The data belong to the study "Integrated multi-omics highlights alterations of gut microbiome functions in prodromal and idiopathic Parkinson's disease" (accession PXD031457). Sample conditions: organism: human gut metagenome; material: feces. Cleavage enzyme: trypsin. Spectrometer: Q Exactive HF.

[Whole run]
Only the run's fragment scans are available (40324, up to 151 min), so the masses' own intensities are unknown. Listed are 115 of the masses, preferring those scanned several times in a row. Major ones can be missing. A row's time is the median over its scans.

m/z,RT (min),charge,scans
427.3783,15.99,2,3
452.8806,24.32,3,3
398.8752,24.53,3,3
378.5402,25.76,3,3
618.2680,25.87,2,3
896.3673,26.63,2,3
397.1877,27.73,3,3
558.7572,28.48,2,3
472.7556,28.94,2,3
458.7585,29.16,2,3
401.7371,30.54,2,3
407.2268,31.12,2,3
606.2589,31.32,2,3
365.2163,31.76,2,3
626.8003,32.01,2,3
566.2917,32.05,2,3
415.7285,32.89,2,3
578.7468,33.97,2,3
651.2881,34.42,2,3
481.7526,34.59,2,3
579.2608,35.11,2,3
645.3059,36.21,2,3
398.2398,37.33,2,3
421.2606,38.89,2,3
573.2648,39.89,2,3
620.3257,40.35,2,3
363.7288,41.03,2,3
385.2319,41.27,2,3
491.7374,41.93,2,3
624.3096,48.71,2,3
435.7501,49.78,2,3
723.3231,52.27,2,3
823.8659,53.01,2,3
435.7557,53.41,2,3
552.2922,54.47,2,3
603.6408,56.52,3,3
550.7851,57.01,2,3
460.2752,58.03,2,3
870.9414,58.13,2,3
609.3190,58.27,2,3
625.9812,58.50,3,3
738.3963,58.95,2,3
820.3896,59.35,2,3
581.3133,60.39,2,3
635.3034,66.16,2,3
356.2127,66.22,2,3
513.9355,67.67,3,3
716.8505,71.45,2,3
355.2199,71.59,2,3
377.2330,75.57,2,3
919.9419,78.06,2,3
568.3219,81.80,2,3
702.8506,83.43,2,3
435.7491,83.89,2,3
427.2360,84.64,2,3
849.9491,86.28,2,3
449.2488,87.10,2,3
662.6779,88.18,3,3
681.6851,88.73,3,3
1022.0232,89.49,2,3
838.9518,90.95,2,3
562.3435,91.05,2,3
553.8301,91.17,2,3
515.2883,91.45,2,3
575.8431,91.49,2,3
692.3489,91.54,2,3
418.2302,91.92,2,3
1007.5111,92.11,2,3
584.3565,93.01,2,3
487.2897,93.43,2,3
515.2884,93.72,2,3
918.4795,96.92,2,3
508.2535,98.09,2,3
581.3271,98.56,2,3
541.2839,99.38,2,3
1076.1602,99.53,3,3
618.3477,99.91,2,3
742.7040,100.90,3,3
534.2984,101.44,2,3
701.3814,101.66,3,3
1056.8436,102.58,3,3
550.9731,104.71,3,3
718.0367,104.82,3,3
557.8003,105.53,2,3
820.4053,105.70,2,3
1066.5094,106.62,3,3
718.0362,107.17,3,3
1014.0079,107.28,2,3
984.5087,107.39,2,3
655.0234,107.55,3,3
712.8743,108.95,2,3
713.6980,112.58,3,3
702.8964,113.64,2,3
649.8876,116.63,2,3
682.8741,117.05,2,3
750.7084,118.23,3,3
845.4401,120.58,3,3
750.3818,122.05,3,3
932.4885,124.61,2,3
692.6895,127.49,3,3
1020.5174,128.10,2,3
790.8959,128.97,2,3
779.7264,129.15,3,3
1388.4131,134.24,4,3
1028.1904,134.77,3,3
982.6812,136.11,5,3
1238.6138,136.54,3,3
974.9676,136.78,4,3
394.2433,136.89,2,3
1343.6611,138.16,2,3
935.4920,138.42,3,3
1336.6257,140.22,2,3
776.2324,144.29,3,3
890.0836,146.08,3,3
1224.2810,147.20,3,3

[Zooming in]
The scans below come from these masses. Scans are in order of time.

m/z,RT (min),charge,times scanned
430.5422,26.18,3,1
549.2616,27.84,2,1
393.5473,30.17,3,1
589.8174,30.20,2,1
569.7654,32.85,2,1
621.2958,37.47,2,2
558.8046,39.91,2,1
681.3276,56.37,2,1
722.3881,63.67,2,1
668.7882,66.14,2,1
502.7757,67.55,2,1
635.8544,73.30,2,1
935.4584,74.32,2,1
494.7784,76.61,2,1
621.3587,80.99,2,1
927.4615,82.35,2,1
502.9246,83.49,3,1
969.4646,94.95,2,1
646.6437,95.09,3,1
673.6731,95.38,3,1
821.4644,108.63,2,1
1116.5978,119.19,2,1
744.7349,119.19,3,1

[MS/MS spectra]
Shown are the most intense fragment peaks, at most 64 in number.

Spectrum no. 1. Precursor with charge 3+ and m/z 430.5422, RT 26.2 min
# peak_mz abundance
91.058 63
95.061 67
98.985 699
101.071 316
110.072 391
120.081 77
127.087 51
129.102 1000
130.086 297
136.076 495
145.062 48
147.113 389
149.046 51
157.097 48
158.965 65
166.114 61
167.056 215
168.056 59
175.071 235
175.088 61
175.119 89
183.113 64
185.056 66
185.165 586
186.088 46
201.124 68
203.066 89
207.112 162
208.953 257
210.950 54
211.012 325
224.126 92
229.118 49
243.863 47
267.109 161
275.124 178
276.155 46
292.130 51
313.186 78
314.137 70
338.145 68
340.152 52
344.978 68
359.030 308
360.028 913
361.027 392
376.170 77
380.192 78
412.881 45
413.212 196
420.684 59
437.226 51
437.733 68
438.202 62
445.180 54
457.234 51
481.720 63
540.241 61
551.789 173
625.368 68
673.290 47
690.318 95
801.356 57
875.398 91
Peptide: VLDSGQYNHEK
Estimated probability: 99%
Alternative assignments: none
Fragment assignments: 101.071 imm. Q; 110.072 imm. H; 129.102 y(1)-H2O; 130.086 y(1)-NH3; 136.076 imm. Y; 147.113 y(1); 185.165 a(2); 207.112 y(3)²⁺; 276.155 y(2); 413.212 y(3); 438.202 y(7)²⁺; 481.720 y(8)²⁺; 673.290 y(5)-NH3; 690.318 y(5); 801.356 y(6)-NH3; 875.398 y(7)

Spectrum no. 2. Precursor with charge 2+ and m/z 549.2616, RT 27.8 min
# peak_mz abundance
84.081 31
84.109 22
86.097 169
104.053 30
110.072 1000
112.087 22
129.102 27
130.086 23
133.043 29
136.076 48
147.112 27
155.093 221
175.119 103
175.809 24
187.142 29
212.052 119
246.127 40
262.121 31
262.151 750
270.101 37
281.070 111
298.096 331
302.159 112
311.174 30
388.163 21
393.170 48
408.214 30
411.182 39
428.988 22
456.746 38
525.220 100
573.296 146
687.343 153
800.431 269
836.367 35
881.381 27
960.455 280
Peptide: HC(cam)INPVDSR
Estimated probability: 99%
Alternative assignments: none
Fragment assignments: 86.097 imm. L/I; 110.072 imm. H; 112.087 imm. R-NH3; 133.043 imm. C(cam); 175.119 y(1); 262.151 y(2); 270.101 a(2); 298.096 b(2); 311.174 internal-NPV; 388.163 internal-C(cam)IN; 393.170 b(3)-H2O; 411.182 b(3); 525.220 b(4); 573.296 y(5); 687.343 y(6); 800.431 y(7); 836.367 b(7); 960.455 y(8)

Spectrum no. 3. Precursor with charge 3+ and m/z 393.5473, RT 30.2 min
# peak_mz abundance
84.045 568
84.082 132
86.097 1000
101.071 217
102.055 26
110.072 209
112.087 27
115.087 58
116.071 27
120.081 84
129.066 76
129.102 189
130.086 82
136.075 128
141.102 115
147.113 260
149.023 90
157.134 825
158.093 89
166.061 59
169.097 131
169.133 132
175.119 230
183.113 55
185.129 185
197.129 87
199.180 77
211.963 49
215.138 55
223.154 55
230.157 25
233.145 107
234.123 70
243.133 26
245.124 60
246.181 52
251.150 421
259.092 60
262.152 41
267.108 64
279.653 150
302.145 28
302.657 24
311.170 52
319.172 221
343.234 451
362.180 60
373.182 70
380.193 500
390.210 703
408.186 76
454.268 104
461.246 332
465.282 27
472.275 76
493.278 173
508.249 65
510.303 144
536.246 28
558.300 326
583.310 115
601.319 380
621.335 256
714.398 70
Peptide: LHELQPAAGSR
Estimated probability: 99%
Alternative assignments: none
Fragment assignments: 84.045 imm. E-H2O; 86.097 imm. L/I; 101.071 imm. Q; 102.055 imm. E; 110.072 imm. H; 112.087 imm. R-NH3; 129.066 internal-AG; 141.102 internal-PA-CO; 158.093 y(1)-NH3; 169.097 internal-PA; 175.119 y(1); 215.138 internal-EL-CO; 223.154 a(2); 243.133 internal-EL; 245.124 y(2)-NH3; 251.150 b(2); 262.152 y(2); 267.108 internal-HE; 279.653 y(6)²⁺; 302.145 y(3)-NH3; 302.657 b(5)-NH3²⁺; 311.170 b(5)²⁺; 319.172 y(3); 362.180 b(3)-H2O; 373.182 y(4)-NH3; 380.193 b(3); 390.210 y(4); 461.246 y(5); 465.282 a(4); 493.278 b(4); 508.249 internal-HELQ; 558.300 y(6); 621.335 b(5)

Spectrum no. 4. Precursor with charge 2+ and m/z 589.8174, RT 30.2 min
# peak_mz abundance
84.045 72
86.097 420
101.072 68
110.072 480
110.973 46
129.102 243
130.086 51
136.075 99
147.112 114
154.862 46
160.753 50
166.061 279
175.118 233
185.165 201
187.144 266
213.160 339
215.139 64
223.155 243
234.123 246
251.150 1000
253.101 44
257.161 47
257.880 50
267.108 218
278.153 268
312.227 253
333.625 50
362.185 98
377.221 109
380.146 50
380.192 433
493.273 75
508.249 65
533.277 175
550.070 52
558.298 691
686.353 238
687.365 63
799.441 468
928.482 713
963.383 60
Same neutral mass as scan 3, at another charge and at about the same time. The peaks in common include scan 3's b(2), b(3), b(4), y(1) and y(6).
Peptide: LHELQPAAGSR
Estimated probability: 99%
Alternative assignments: none
Fragment assignments: 84.045 imm. E-H2O; 86.097 imm. L/I; 101.072 imm. Q; 110.072 imm. H; 175.118 y(1); 223.155 a(2); 251.150 b(2); 267.108 internal-HE; 362.185 b(3)-H2O; 380.192 b(3); 493.273 b(4); 508.249 internal-HELQ; 533.277 y(10)²⁺; 558.298 y(6); 686.353 y(7); 687.365 y(7) iso1; 799.441 y(8); 928.482 y(9)

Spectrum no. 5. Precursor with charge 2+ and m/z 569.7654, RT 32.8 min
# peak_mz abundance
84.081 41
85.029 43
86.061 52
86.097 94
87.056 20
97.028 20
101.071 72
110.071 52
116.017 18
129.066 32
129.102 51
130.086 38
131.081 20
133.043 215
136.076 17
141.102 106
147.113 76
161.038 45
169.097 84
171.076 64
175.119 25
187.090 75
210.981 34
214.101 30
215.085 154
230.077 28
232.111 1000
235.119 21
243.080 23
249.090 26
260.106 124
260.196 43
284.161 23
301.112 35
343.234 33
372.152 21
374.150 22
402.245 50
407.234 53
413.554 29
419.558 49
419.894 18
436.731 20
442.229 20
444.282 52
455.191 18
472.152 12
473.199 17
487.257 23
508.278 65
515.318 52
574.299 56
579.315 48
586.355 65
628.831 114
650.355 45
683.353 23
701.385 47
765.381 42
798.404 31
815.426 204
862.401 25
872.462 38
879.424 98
Peptide: C(cam)VNDAATM(ox)IK
Estimated probability: 99%
Alternative assignments: none
Fragment assignments: 84.081 imm. K-NH3; 86.097 imm. L/I; 87.056 imm. N; 129.102 y(1)-H2O; 130.086 y(1)-NH3; 133.043 a(1); 147.113 y(1); 230.077 internal-ND; 232.111 a(2); 249.090 internal-TM(ox); 260.106 b(2); 260.196 y(2); 301.112 internal-NDA; 343.234 y(3)-CH4SO; 372.152 internal-NDAA; 374.150 b(3); 407.234 y(3); 444.282 y(4)-CH4SO; 472.152 b(4)-NH3; 508.278 y(4); 515.318 y(5)-CH4SO; 579.315 y(5); 586.355 y(6)-CH4SO; 650.355 y(6); 701.385 y(7)-CH4SO; 765.381 y(7); 815.426 y(8)-CH4SO; 862.401 y(8)-NH3; 879.424 y(8)

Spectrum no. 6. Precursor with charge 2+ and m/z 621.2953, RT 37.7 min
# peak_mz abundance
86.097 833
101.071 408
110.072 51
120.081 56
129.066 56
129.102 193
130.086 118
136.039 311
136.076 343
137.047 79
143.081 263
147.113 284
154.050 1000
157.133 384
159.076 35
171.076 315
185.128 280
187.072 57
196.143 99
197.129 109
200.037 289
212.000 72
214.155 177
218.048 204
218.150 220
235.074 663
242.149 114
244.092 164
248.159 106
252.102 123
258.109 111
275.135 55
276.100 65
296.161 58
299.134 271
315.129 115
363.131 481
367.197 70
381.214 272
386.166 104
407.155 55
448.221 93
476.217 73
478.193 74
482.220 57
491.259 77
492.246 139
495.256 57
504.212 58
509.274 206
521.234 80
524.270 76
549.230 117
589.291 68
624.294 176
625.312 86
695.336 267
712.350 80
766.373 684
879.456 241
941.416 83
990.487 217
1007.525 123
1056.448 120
Peptide: SM(ox)QIAADQYAK
Estimated probability: 99%
Alternative assignments: none
Fragment assignments: 86.097 imm. L/I; 101.071 imm. Q; 129.102 y(1)-H2O; 130.086 y(1)-NH3; 136.076 imm. Y; 143.081 internal-AA; 147.113 y(1); 157.133 internal-IA-CO; 159.076 internal-AD-CO; 171.076 b(2)-CH4SO; 185.128 internal-IA; 187.072 internal-AD; 214.155 internal-QI-CO; 218.150 y(2); 235.074 b(2); 242.149 internal-QI; 244.092 internal-DQ; 258.109 internal-AAD; 276.100 internal-M(ox)Q; 299.134 b(3)-CH4SO; 315.129 internal-ADQ; 363.131 b(3); 381.214 y(3); 386.166 internal-AADQ; 407.155 internal-DQY; 448.221 a(4); 476.217 b(4); 478.193 internal-ADQY; 491.259 y(4)-H2O; 492.246 y(4)-NH3; 495.256 y(9)-H2O²⁺; 509.274 y(4); 589.291 p-CH4SO²⁺; 624.294 y(5); 695.336 y(6); 766.373 y(7); 879.456 y(8); 990.487 y(9)-NH3

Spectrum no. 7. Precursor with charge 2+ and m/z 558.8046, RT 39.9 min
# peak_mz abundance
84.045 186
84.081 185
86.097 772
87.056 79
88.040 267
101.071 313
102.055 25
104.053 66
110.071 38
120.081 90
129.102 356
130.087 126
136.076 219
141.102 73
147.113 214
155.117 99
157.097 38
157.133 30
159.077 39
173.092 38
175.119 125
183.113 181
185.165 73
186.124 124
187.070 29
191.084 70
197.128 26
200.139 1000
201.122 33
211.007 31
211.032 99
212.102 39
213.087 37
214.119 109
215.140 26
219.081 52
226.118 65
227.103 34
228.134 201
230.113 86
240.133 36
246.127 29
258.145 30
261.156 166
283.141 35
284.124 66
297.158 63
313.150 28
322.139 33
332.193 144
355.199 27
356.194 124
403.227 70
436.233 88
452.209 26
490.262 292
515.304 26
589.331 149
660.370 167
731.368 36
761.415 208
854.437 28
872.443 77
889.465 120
Peptide: NLQTAVSAANK
Estimated probability: 99%
Alternative assignments: none
Fragment assignments: 84.045 imm. Q-NH3; 84.081 imm. K-NH3; 86.097 imm. L/I; 87.056 a(1); 101.071 imm. Q; 129.102 y(1)-H2O; 130.087 y(1)-NH3; 147.113 y(1); 159.077 internal-SA; 173.092 internal-TA; 200.139 a(2); 212.102 internal-QT-H2O; 228.134 b(2); 230.113 internal-QT; 240.133 internal-AVS-H2O; 258.145 internal-AVS; 261.156 y(2); 332.193 y(3); 356.194 b(3); 403.227 y(4); 436.233 y(9)-H2O²⁺; 490.262 y(5); 589.331 y(6); 660.370 y(7); 761.415 y(8); 872.443 y(9)-NH3

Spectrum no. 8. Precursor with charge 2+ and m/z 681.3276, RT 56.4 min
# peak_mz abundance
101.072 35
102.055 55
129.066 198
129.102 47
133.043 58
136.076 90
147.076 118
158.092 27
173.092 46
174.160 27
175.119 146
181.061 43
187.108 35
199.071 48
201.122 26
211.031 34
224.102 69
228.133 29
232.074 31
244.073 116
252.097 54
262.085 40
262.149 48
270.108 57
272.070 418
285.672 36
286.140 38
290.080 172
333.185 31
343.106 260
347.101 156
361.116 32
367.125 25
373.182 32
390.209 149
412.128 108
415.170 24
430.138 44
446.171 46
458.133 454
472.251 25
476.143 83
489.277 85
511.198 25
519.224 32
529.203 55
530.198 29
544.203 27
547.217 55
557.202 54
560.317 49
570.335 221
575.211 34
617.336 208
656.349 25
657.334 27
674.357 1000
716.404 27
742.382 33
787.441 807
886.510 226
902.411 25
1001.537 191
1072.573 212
Peptide: unknown

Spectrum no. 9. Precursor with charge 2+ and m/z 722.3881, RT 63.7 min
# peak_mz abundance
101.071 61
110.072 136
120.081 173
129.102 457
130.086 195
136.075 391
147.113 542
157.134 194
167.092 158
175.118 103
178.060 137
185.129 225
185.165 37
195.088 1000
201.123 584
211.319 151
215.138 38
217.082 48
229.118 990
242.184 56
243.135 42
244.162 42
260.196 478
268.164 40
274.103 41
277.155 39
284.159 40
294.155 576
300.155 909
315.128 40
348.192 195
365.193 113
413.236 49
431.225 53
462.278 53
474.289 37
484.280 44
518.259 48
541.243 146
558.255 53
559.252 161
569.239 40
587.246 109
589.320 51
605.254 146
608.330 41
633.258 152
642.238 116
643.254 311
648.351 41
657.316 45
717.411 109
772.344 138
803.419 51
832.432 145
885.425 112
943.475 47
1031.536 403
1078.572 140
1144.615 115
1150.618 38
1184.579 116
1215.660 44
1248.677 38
Peptide: DLAIAQDKDVDLK
Estimated probability: 99%
Alternative assignments: none
Fragment assignments: 101.071 imm. Q; 129.102 y(1)-H2O; 130.086 y(1)-NH3; 147.113 y(1); 157.134 internal-LA-CO; 185.129 internal-LA; 201.123 a(2); 229.118 b(2); 242.184 y(2)-H2O; 260.196 y(2); 300.155 b(3); 315.128 internal-AQD; 413.236 b(4); 474.289 y(4); 484.280 b(5); 589.320 y(5); 608.330 y(11)²⁺; 717.411 y(6); 832.432 y(7); 943.475 y(8)-NH3; 1031.536 y(9); 1144.615 y(10); 1184.579 b(11); 1215.660 y(11)

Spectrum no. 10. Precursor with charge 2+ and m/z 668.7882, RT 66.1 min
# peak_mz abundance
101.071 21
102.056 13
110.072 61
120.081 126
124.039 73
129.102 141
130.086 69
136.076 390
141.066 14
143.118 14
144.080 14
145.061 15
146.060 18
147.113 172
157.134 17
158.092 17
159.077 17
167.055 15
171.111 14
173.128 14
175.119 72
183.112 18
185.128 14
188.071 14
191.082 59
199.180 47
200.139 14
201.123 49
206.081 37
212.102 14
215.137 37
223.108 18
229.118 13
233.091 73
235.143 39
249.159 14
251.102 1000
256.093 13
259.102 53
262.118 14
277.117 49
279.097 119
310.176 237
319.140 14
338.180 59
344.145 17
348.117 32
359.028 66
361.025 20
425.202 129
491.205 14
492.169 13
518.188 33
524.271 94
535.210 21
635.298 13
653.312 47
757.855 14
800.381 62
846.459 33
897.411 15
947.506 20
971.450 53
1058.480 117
Peptide: DYSGNFEVDYK
Estimated probability: 99%
Alternative assignments: none
Fragment assignments: 102.056 imm. E; 120.081 imm. F; 129.102 y(1)-H2O; 130.086 y(1)-NH3; 136.076 imm. Y; 145.061 internal-SG; 147.113 y(1); 201.123 internal-EV-CO; 229.118 internal-EV; 251.102 a(2); 259.102 internal-SGN; 262.118 internal-NF; 277.117 internal-FE; 279.097 b(2); 310.176 y(2); 319.140 internal-GNF; 344.145 internal-EVD; 348.117 b(3)-H2O; 425.202 y(3); 524.271 y(4); 635.298 y(5)-H2O; 653.312 y(5); 800.381 y(6); 971.450 y(8); 1058.480 y(9)

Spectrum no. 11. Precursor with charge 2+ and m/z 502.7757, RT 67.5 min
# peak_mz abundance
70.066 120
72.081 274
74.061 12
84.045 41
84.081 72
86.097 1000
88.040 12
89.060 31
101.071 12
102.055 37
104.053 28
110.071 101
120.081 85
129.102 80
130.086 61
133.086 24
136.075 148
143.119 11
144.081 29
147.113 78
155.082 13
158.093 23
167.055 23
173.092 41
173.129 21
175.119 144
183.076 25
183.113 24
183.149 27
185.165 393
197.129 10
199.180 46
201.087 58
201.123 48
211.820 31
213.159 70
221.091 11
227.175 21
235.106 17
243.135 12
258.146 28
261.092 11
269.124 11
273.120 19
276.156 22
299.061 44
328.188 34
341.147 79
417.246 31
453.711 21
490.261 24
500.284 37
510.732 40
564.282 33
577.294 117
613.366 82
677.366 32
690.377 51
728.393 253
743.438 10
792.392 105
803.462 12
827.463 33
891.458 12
Peptide: LVDLM(ox)IER
Estimated probability: 99%
Alternative assignments: none
Fragment assignments: 72.081 imm. V; 84.045 imm. E-H2O; 86.097 imm. L/I; 88.040 imm. D; 102.055 imm. E; 104.053 imm. M; 158.093 y(1)-NH3; 175.119 y(1); 185.165 a(2); 213.159 b(2); 243.135 internal-IE; 328.188 b(3); 417.246 y(3); 500.284 y(4)-CH4SO; 564.282 y(4); 613.366 y(5)-CH4SO; 677.366 y(5); 728.393 y(6)-CH4SO; 792.392 y(6); 827.463 y(7)-CH4SO; 891.458 y(7)

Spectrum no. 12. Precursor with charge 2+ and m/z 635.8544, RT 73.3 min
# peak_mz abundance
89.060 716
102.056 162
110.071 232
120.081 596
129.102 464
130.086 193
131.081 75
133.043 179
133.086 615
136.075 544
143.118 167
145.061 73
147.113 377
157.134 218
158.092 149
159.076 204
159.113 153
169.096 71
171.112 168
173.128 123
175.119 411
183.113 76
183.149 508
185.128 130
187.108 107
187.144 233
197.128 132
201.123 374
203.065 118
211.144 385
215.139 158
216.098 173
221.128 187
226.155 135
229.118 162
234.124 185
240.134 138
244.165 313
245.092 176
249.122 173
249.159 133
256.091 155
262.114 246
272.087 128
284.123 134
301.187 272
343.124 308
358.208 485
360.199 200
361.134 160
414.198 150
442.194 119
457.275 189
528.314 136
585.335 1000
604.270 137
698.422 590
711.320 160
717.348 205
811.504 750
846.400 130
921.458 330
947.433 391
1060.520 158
Peptide: SSDAVLLGAVGGPK
Estimated probability: 99%
Alternative assignments: none
Fragment assignments: 129.102 y(1)-H2O; 130.086 y(1)-NH3; 147.113 y(1); 226.155 y(2)-H2O; 244.165 y(2); 272.087 b(3)-H2O; 301.187 y(3); 343.124 b(4)-H2O; 358.208 y(4); 361.134 b(4); 442.194 b(5)-H2O; 457.275 y(5); 528.314 y(6); 585.335 y(7); 698.422 y(8); 811.504 y(9)

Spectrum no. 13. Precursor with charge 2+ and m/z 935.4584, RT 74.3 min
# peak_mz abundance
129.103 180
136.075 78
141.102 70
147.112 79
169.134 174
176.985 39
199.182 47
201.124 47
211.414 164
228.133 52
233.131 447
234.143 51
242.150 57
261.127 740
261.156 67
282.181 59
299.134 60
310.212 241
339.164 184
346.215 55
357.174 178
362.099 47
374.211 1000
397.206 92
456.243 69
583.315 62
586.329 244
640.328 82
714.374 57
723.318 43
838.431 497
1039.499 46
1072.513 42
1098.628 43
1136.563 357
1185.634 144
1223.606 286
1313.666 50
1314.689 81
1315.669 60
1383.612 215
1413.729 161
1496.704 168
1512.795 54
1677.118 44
Peptide: M(ox)LILC(cam)SPSNPTGSVYSK
Estimated probability: 99%
Alternative assignments: none
Fragment assignments: 129.103 y(1)-H2O; 136.075 imm. Y; 147.112 y(1); 233.131 a(2); 234.143 y(2); 261.127 b(2); 299.134 internal-PSN; 310.212 b(3)-CH4SO; 346.215 a(3); 374.211 b(3); 397.206 y(3); 583.315 y(5); 640.328 y(6); 838.431 y(8); 1039.499 y(10); 1136.563 y(11); 1223.606 y(12); 1383.612 y(13); 1496.704 y(14)

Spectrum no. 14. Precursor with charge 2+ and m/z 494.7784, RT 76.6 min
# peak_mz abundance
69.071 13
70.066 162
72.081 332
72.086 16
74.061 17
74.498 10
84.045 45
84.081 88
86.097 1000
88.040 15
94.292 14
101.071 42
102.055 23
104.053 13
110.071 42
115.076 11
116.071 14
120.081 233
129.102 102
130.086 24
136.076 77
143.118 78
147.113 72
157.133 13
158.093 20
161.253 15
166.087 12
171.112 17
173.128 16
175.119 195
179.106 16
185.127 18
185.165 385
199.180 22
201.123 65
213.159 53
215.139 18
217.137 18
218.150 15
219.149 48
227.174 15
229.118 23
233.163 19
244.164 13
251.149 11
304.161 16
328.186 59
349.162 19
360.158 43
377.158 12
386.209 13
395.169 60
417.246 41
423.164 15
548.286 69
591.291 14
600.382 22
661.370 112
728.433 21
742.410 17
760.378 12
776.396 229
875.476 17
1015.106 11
Compared with scan 11, this peptide measures about 15.99 Da lighter. Shared peaks include scan 11's b(2), b(3), y(1) and y(3). Shifted by that mass: scan 11's y(4) to 548.286, y(5) to 661.370, y(6) to 776.396.
Peptide: LVDLMIER
Estimated probability: 99%
Alternative assignments: none
Fragment assignments: 72.081 imm. V; 84.045 imm. E-H2O; 86.097 imm. L/I; 88.040 imm. D; 102.055 imm. E; 104.053 imm. M; 158.093 y(1)-NH3; 175.119 y(1); 185.165 a(2); 201.123 internal-DL-CO; 213.159 b(2); 229.118 internal-DL; 304.161 y(2); 328.186 b(3); 360.158 internal-DLM; 417.246 y(3); 548.286 y(4); 661.370 y(5); 776.396 y(6)

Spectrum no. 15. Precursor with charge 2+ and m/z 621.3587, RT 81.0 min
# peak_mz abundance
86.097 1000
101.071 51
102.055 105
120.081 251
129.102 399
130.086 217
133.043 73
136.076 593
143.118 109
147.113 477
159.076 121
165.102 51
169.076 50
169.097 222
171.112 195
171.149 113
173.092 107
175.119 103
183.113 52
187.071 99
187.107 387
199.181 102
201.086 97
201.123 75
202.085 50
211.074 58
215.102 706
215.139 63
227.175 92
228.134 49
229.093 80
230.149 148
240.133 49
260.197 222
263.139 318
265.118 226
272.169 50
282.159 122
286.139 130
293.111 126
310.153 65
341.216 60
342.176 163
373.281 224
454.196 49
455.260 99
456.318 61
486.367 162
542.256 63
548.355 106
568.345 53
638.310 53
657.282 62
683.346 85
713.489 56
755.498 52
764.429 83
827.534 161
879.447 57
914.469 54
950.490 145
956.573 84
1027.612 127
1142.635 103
Peptide: VDAEQNLILVK
Estimated probability: 98%
Alternative assignments: none
Fragment assignments: 86.097 imm. L/I; 101.071 imm. Q; 102.055 imm. E; 129.102 y(1)-H2O; 130.086 y(1)-NH3; 147.113 y(1); 187.107 a(2); 215.102 b(2); 286.139 b(3); 341.216 internal-NLI; 657.282 b(6); 827.534 y(7); 956.573 y(8); 1027.612 y(9); 1142.635 y(10)

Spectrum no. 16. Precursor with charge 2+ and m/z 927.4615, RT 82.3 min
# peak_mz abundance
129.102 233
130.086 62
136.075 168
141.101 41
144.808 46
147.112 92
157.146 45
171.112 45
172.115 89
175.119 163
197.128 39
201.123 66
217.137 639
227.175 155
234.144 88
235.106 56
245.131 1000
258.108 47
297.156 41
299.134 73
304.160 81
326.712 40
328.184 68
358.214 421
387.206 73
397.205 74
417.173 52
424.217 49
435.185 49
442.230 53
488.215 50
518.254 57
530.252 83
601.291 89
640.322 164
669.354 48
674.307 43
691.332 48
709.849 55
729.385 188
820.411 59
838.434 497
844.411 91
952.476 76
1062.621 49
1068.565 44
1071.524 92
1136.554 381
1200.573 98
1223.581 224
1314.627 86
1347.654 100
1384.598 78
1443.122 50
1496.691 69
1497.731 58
Against scan 13, this peptide measures about 15.99 Da lighter. Shared peaks include that scan's y(1), y(2), y(3), y(6), y(8), y(11), y(12) and y(14). Moved by the same mass: that scan's b(2) to 245.131, b(3) to 358.214.
Peptide: MLILC(cam)SPSNPTGSVYSK
Estimated probability: 99%
Alternative assignments: none
Fragment assignments: 129.102 y(1)-H2O; 130.086 y(1)-NH3; 136.075 imm. Y; 147.112 y(1); 217.137 a(2); 227.175 internal-LI; 234.144 y(2); 245.131 b(2); 299.134 internal-PSN; 358.214 b(3); 387.206 internal-ILC(cam); 397.205 y(3); 442.230 internal-PTGSV; 640.322 y(6); 820.411 y(8)-H2O; 838.434 y(8); 952.476 y(9); 1136.554 y(11); 1223.581 y(12); 1496.691 y(14)

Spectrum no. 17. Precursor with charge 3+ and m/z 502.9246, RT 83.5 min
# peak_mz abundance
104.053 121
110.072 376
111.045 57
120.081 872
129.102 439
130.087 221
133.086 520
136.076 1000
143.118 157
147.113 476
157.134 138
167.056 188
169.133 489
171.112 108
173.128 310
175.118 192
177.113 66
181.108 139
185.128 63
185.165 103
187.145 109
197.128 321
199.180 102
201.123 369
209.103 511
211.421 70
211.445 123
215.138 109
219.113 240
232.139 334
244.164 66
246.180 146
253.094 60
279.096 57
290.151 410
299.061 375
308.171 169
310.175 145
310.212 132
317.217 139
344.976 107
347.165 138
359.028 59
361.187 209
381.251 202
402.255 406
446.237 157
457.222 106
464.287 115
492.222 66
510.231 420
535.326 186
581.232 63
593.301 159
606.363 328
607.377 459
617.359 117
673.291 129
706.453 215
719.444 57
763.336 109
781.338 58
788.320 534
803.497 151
Peptide: HAVSDYDIAAFAVK
Estimated probability: 99%
Alternative assignments: none
Fragment assignments: 110.072 imm. H; 120.081 imm. F; 129.102 y(1)-H2O; 130.087 y(1)-NH3; 136.076 imm. Y; 143.118 internal-AV-CO; 147.113 y(1); 157.134 internal-IA-CO; 171.112 internal-AV; 181.108 a(2); 185.128 internal-IA; 209.103 b(2); 219.113 internal-AF; 246.180 y(2); 279.096 internal-DY; 290.151 internal-AAF; 308.171 b(3); 317.217 y(3); 361.187 internal-AAFA; 464.287 y(4); 492.222 b(5)-H2O; 510.231 b(5); 535.326 y(5); 606.363 y(6); 673.291 b(6); 719.444 y(7); 788.320 b(7)

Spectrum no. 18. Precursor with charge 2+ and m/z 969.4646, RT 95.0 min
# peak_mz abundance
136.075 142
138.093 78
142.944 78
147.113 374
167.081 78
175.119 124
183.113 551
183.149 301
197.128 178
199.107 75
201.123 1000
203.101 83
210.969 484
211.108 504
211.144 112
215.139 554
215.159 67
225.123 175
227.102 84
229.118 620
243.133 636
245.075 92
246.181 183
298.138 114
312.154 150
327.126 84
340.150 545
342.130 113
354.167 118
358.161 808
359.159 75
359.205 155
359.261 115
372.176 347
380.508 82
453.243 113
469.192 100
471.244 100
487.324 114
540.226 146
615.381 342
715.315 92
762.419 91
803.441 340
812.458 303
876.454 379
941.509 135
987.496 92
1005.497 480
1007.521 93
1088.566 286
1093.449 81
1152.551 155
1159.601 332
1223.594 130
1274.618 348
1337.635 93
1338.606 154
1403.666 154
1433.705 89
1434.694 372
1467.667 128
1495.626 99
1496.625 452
Peptide: EVELEDAFENM(ox)GAQLVK
Estimated probability: 99%
Alternative assignments: none
Fragment assignments: 147.113 y(1); 201.123 a(2); 211.108 b(2)-H2O; 215.139 internal-EL-CO; 225.123 internal-EL-H2O; 229.118 b(2); 243.133 internal-EL; 245.075 internal-ED; 246.181 y(2); 340.150 b(3)-H2O; 354.167 internal-ELE-H2O; 358.161 b(3); 359.159 b(3) iso1; 359.261 y(3); 372.176 internal-ELE; 453.243 b(4)-H2O; 471.244 b(4); 487.324 y(4); 615.381 y(6); 715.315 b(6); 762.419 y(7); 812.458 y(8)-CH4SO; 876.454 y(8); 941.509 y(9)-CH4SO; 987.496 y(9)-H2O; 1005.497 y(9); 1088.566 y(10)-CH4SO; 1152.551 y(10); 1159.601 y(11)-CH4SO; 1223.594 y(11); 1274.618 y(12)-CH4SO; 1338.606 y(12); 1403.666 y(13)-CH4SO; 1467.667 y(13)

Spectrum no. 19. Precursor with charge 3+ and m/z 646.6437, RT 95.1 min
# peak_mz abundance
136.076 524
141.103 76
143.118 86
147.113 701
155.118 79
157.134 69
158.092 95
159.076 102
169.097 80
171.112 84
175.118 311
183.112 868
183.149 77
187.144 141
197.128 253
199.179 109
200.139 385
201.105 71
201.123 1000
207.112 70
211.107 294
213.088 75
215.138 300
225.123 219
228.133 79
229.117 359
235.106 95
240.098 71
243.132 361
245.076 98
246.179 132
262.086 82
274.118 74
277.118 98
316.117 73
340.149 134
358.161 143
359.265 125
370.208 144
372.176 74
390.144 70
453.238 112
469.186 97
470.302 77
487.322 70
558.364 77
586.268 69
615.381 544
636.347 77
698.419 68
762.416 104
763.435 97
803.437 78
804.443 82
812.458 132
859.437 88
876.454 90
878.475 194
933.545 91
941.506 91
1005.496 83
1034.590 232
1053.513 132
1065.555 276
Same neutral mass as scan 18, in a different charge state and at about the same time. Shared peaks include scan 18's y(1), y(2), y(3), y(4), y(6), y(7), y(8) and y(9).
Peptide: EVELEDAFENM(ox)GAQLVK
Estimated probability: 99%
Alternative assignments: none
Fragment assignments: 147.113 y(1); 201.123 a(2); 211.107 b(2)-H2O; 229.117 b(2); 246.179 y(2); 316.117 internal-EDA; 340.149 b(3)-H2O; 358.161 b(3); 359.265 y(3); 370.208 internal-GAQL; 372.176 internal-ELE; 390.144 internal-NM(ox)GA; 453.238 b(4)-H2O; 470.302 y(4)-NH3; 487.322 y(4); 558.364 y(5); 615.381 y(6); 698.419 y(7)-CH4SO; 762.416 y(7); 812.458 y(8)-CH4SO; 859.437 y(8)-NH3; 876.454 y(8); 941.506 y(9)-CH4SO; 1005.496 y(9)

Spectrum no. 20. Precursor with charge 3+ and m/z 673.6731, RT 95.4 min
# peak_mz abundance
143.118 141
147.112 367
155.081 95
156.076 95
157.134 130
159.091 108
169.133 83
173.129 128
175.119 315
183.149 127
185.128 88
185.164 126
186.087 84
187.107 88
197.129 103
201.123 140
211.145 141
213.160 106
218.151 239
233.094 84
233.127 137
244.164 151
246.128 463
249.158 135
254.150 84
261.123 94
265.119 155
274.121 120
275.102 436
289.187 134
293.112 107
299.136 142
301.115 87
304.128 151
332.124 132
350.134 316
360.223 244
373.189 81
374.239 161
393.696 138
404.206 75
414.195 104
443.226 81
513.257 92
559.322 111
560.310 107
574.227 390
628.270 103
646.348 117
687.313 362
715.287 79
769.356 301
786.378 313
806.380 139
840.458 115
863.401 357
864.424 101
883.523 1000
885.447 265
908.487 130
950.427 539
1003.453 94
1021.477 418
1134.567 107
Peptide: C(cam)IANDIVVIASGC(cam)SAQAAAK
Estimated probability: 99%
Alternative assignments: none
Fragment assignments: 147.112 y(1); 157.134 internal-IA-CO; 185.128 internal-IA; 185.164 internal-IV-CO; 186.087 internal-AN; 201.123 y(2)-NH3; 213.160 internal-IV; 218.151 y(2); 246.128 a(2); 274.121 b(2); 289.187 y(3); 301.115 internal-AND; 360.223 y(4); 414.195 internal-IAND; 559.322 y(6); 574.227 b(5); 646.348 y(7); 687.313 b(6); 769.356 b(7)-NH3; 786.378 b(7); 806.380 y(8); 863.401 y(9); 885.447 b(8); 950.427 y(10); 1003.453 y(11)-H2O; 1021.477 y(11); 1134.567 y(12)
Probably mixed in: EYGIPIIADGGIK [z=2] - 293.112 b(2); 350.134 b(3); 374.239 y(4); 560.310 y(6); 883.523 y(9)

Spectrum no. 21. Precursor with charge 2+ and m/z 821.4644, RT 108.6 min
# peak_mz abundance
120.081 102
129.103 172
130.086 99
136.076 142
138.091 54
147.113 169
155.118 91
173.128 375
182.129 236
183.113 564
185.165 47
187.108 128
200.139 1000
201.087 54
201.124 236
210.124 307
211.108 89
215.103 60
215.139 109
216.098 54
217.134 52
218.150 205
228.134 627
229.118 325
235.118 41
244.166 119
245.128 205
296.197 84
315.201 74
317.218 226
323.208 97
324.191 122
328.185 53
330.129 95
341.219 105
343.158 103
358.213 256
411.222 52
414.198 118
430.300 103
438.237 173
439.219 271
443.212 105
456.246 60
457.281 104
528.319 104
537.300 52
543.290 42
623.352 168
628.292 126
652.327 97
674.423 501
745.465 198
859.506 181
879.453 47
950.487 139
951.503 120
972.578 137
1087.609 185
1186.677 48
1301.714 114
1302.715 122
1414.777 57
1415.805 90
Peptide: QVIDVDLNAPFIVAK
Estimated probability: 99%
Alternative assignments: none
Fragment assignments: 120.081 imm. F; 129.103 y(1)-H2O; 130.086 y(1)-NH3; 147.113 y(1); 187.108 internal-DV-CO; 200.139 a(2); 201.124 y(2)-NH3; 210.124 b(2)-H2O; 211.108 b(2)-NH3; 215.103 internal-DV; 217.134 internal-PF-CO; 218.150 y(2); 228.134 b(2); 229.118 internal-ID; 245.128 internal-PF; 317.218 y(3); 323.208 b(3)-H2O; 324.191 b(3)-NH3; 328.185 internal-VID; 330.129 internal-DVD; 341.219 b(3); 343.158 internal-DLN; 358.213 internal-PFI; 414.198 internal-DLNA; 430.300 y(4); 438.237 b(4)-H2O; 439.219 b(4)-NH3; 443.212 internal-IDVD; 456.246 b(4); 457.281 internal-PFIV; 528.319 internal-PFIVA; 537.300 b(5)-H2O; 652.327 b(6)-H2O; 674.423 y(6); 745.465 y(7); 859.506 y(8); 879.453 b(8)-H2O; 950.487 b(9)-H2O; 951.503 b(9)-H2O iso1; 972.578 y(9); 1087.609 y(10); 1186.677 y(11); 1301.714 y(12); 1302.715 y(12) iso1; 1414.777 y(13)

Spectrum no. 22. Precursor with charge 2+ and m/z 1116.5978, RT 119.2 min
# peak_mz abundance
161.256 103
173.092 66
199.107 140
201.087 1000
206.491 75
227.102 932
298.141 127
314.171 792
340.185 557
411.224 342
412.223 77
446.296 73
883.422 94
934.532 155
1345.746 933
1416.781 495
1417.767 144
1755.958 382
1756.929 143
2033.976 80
Peptide: AELYPEIAPNTVNNFISLVK
Estimated probability: 90%
Alternative assignments: none
Fragment assignments: 173.092 a(2); 199.107 internal-PE-CO; 201.087 b(2); 227.102 internal-PE; 314.171 b(3); 340.185 internal-PEI; 411.224 internal-PEIA; 412.223 internal-PNTV; 446.296 y(4); 934.532 y(8); 1345.746 y(12); 1416.781 y(13); 1417.767 y(13) iso1; 1755.958 y(16)

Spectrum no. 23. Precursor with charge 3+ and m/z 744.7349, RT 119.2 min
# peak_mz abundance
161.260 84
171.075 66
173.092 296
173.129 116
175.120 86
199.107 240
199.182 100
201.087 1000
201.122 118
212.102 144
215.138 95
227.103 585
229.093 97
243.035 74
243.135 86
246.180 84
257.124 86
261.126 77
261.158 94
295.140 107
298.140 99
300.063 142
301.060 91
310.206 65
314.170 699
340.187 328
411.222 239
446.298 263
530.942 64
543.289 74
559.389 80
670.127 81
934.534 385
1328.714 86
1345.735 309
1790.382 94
Same neutral mass as scan 22, at another charge and at about the same time. Shared peaks include that scan's b(2), b(3), y(4), y(8) and y(12).
Peptide: AELYPEIAPNTVNNFISLVK
Estimated probability: 90%
Alternative assignments: none
Fragment assignments: 173.092 a(2); 173.129 internal-TV-CO; 199.107 internal-PE-CO; 201.087 b(2); 201.122 internal-TV; 212.102 internal-PN; 215.138 y(4)-NH3²⁺; 227.103 internal-PE; 229.093 internal-NN; 243.135 internal-EL; 246.180 y(2); 261.126 internal-YP; 261.158 internal-FI; 314.170 b(3); 340.187 internal-PEI; 411.222 internal-PEIA; 446.298 y(4); 559.389 y(5); 934.534 y(8); 1328.714 y(12)-NH3; 1345.735 y(12)

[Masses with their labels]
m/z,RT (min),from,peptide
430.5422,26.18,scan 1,VLDSGQYNHEK
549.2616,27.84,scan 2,HC(cam)INPVDSR
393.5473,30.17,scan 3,LHELQPAAGSR
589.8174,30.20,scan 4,LHELQPAAGSR
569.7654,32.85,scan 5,C(cam)VNDAATM(ox)IK
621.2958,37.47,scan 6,SM(ox)QIAADQYAK
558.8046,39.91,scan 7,NLQTAVSAANK
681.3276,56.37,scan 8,unknown
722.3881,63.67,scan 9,DLAIAQDKDVDLK
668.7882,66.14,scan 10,DYSGNFEVDYK
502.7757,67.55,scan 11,LVDLM(ox)IER
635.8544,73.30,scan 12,SSDAVLLGAVGGPK
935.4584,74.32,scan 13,M(ox)LILC(cam)SPSNPTGSVYSK
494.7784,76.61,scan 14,LVDLMIER
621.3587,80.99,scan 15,VDAEQNLILVK
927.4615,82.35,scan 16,MLILC(cam)SPSNPTGSVYSK
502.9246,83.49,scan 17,HAVSDYDIAAFAVK
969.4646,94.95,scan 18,EVELEDAFENM(ox)GAQLVK
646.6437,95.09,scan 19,EVELEDAFENM(ox)GAQLVK
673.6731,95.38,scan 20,C(cam)IANDIVVIASGC(cam)SAQAAAK
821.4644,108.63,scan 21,QVIDVDLNAPFIVAK
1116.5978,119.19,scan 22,AELYPEIAPNTVNNFISLVK
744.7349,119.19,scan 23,AELYPEIAPNTVNNFISLVK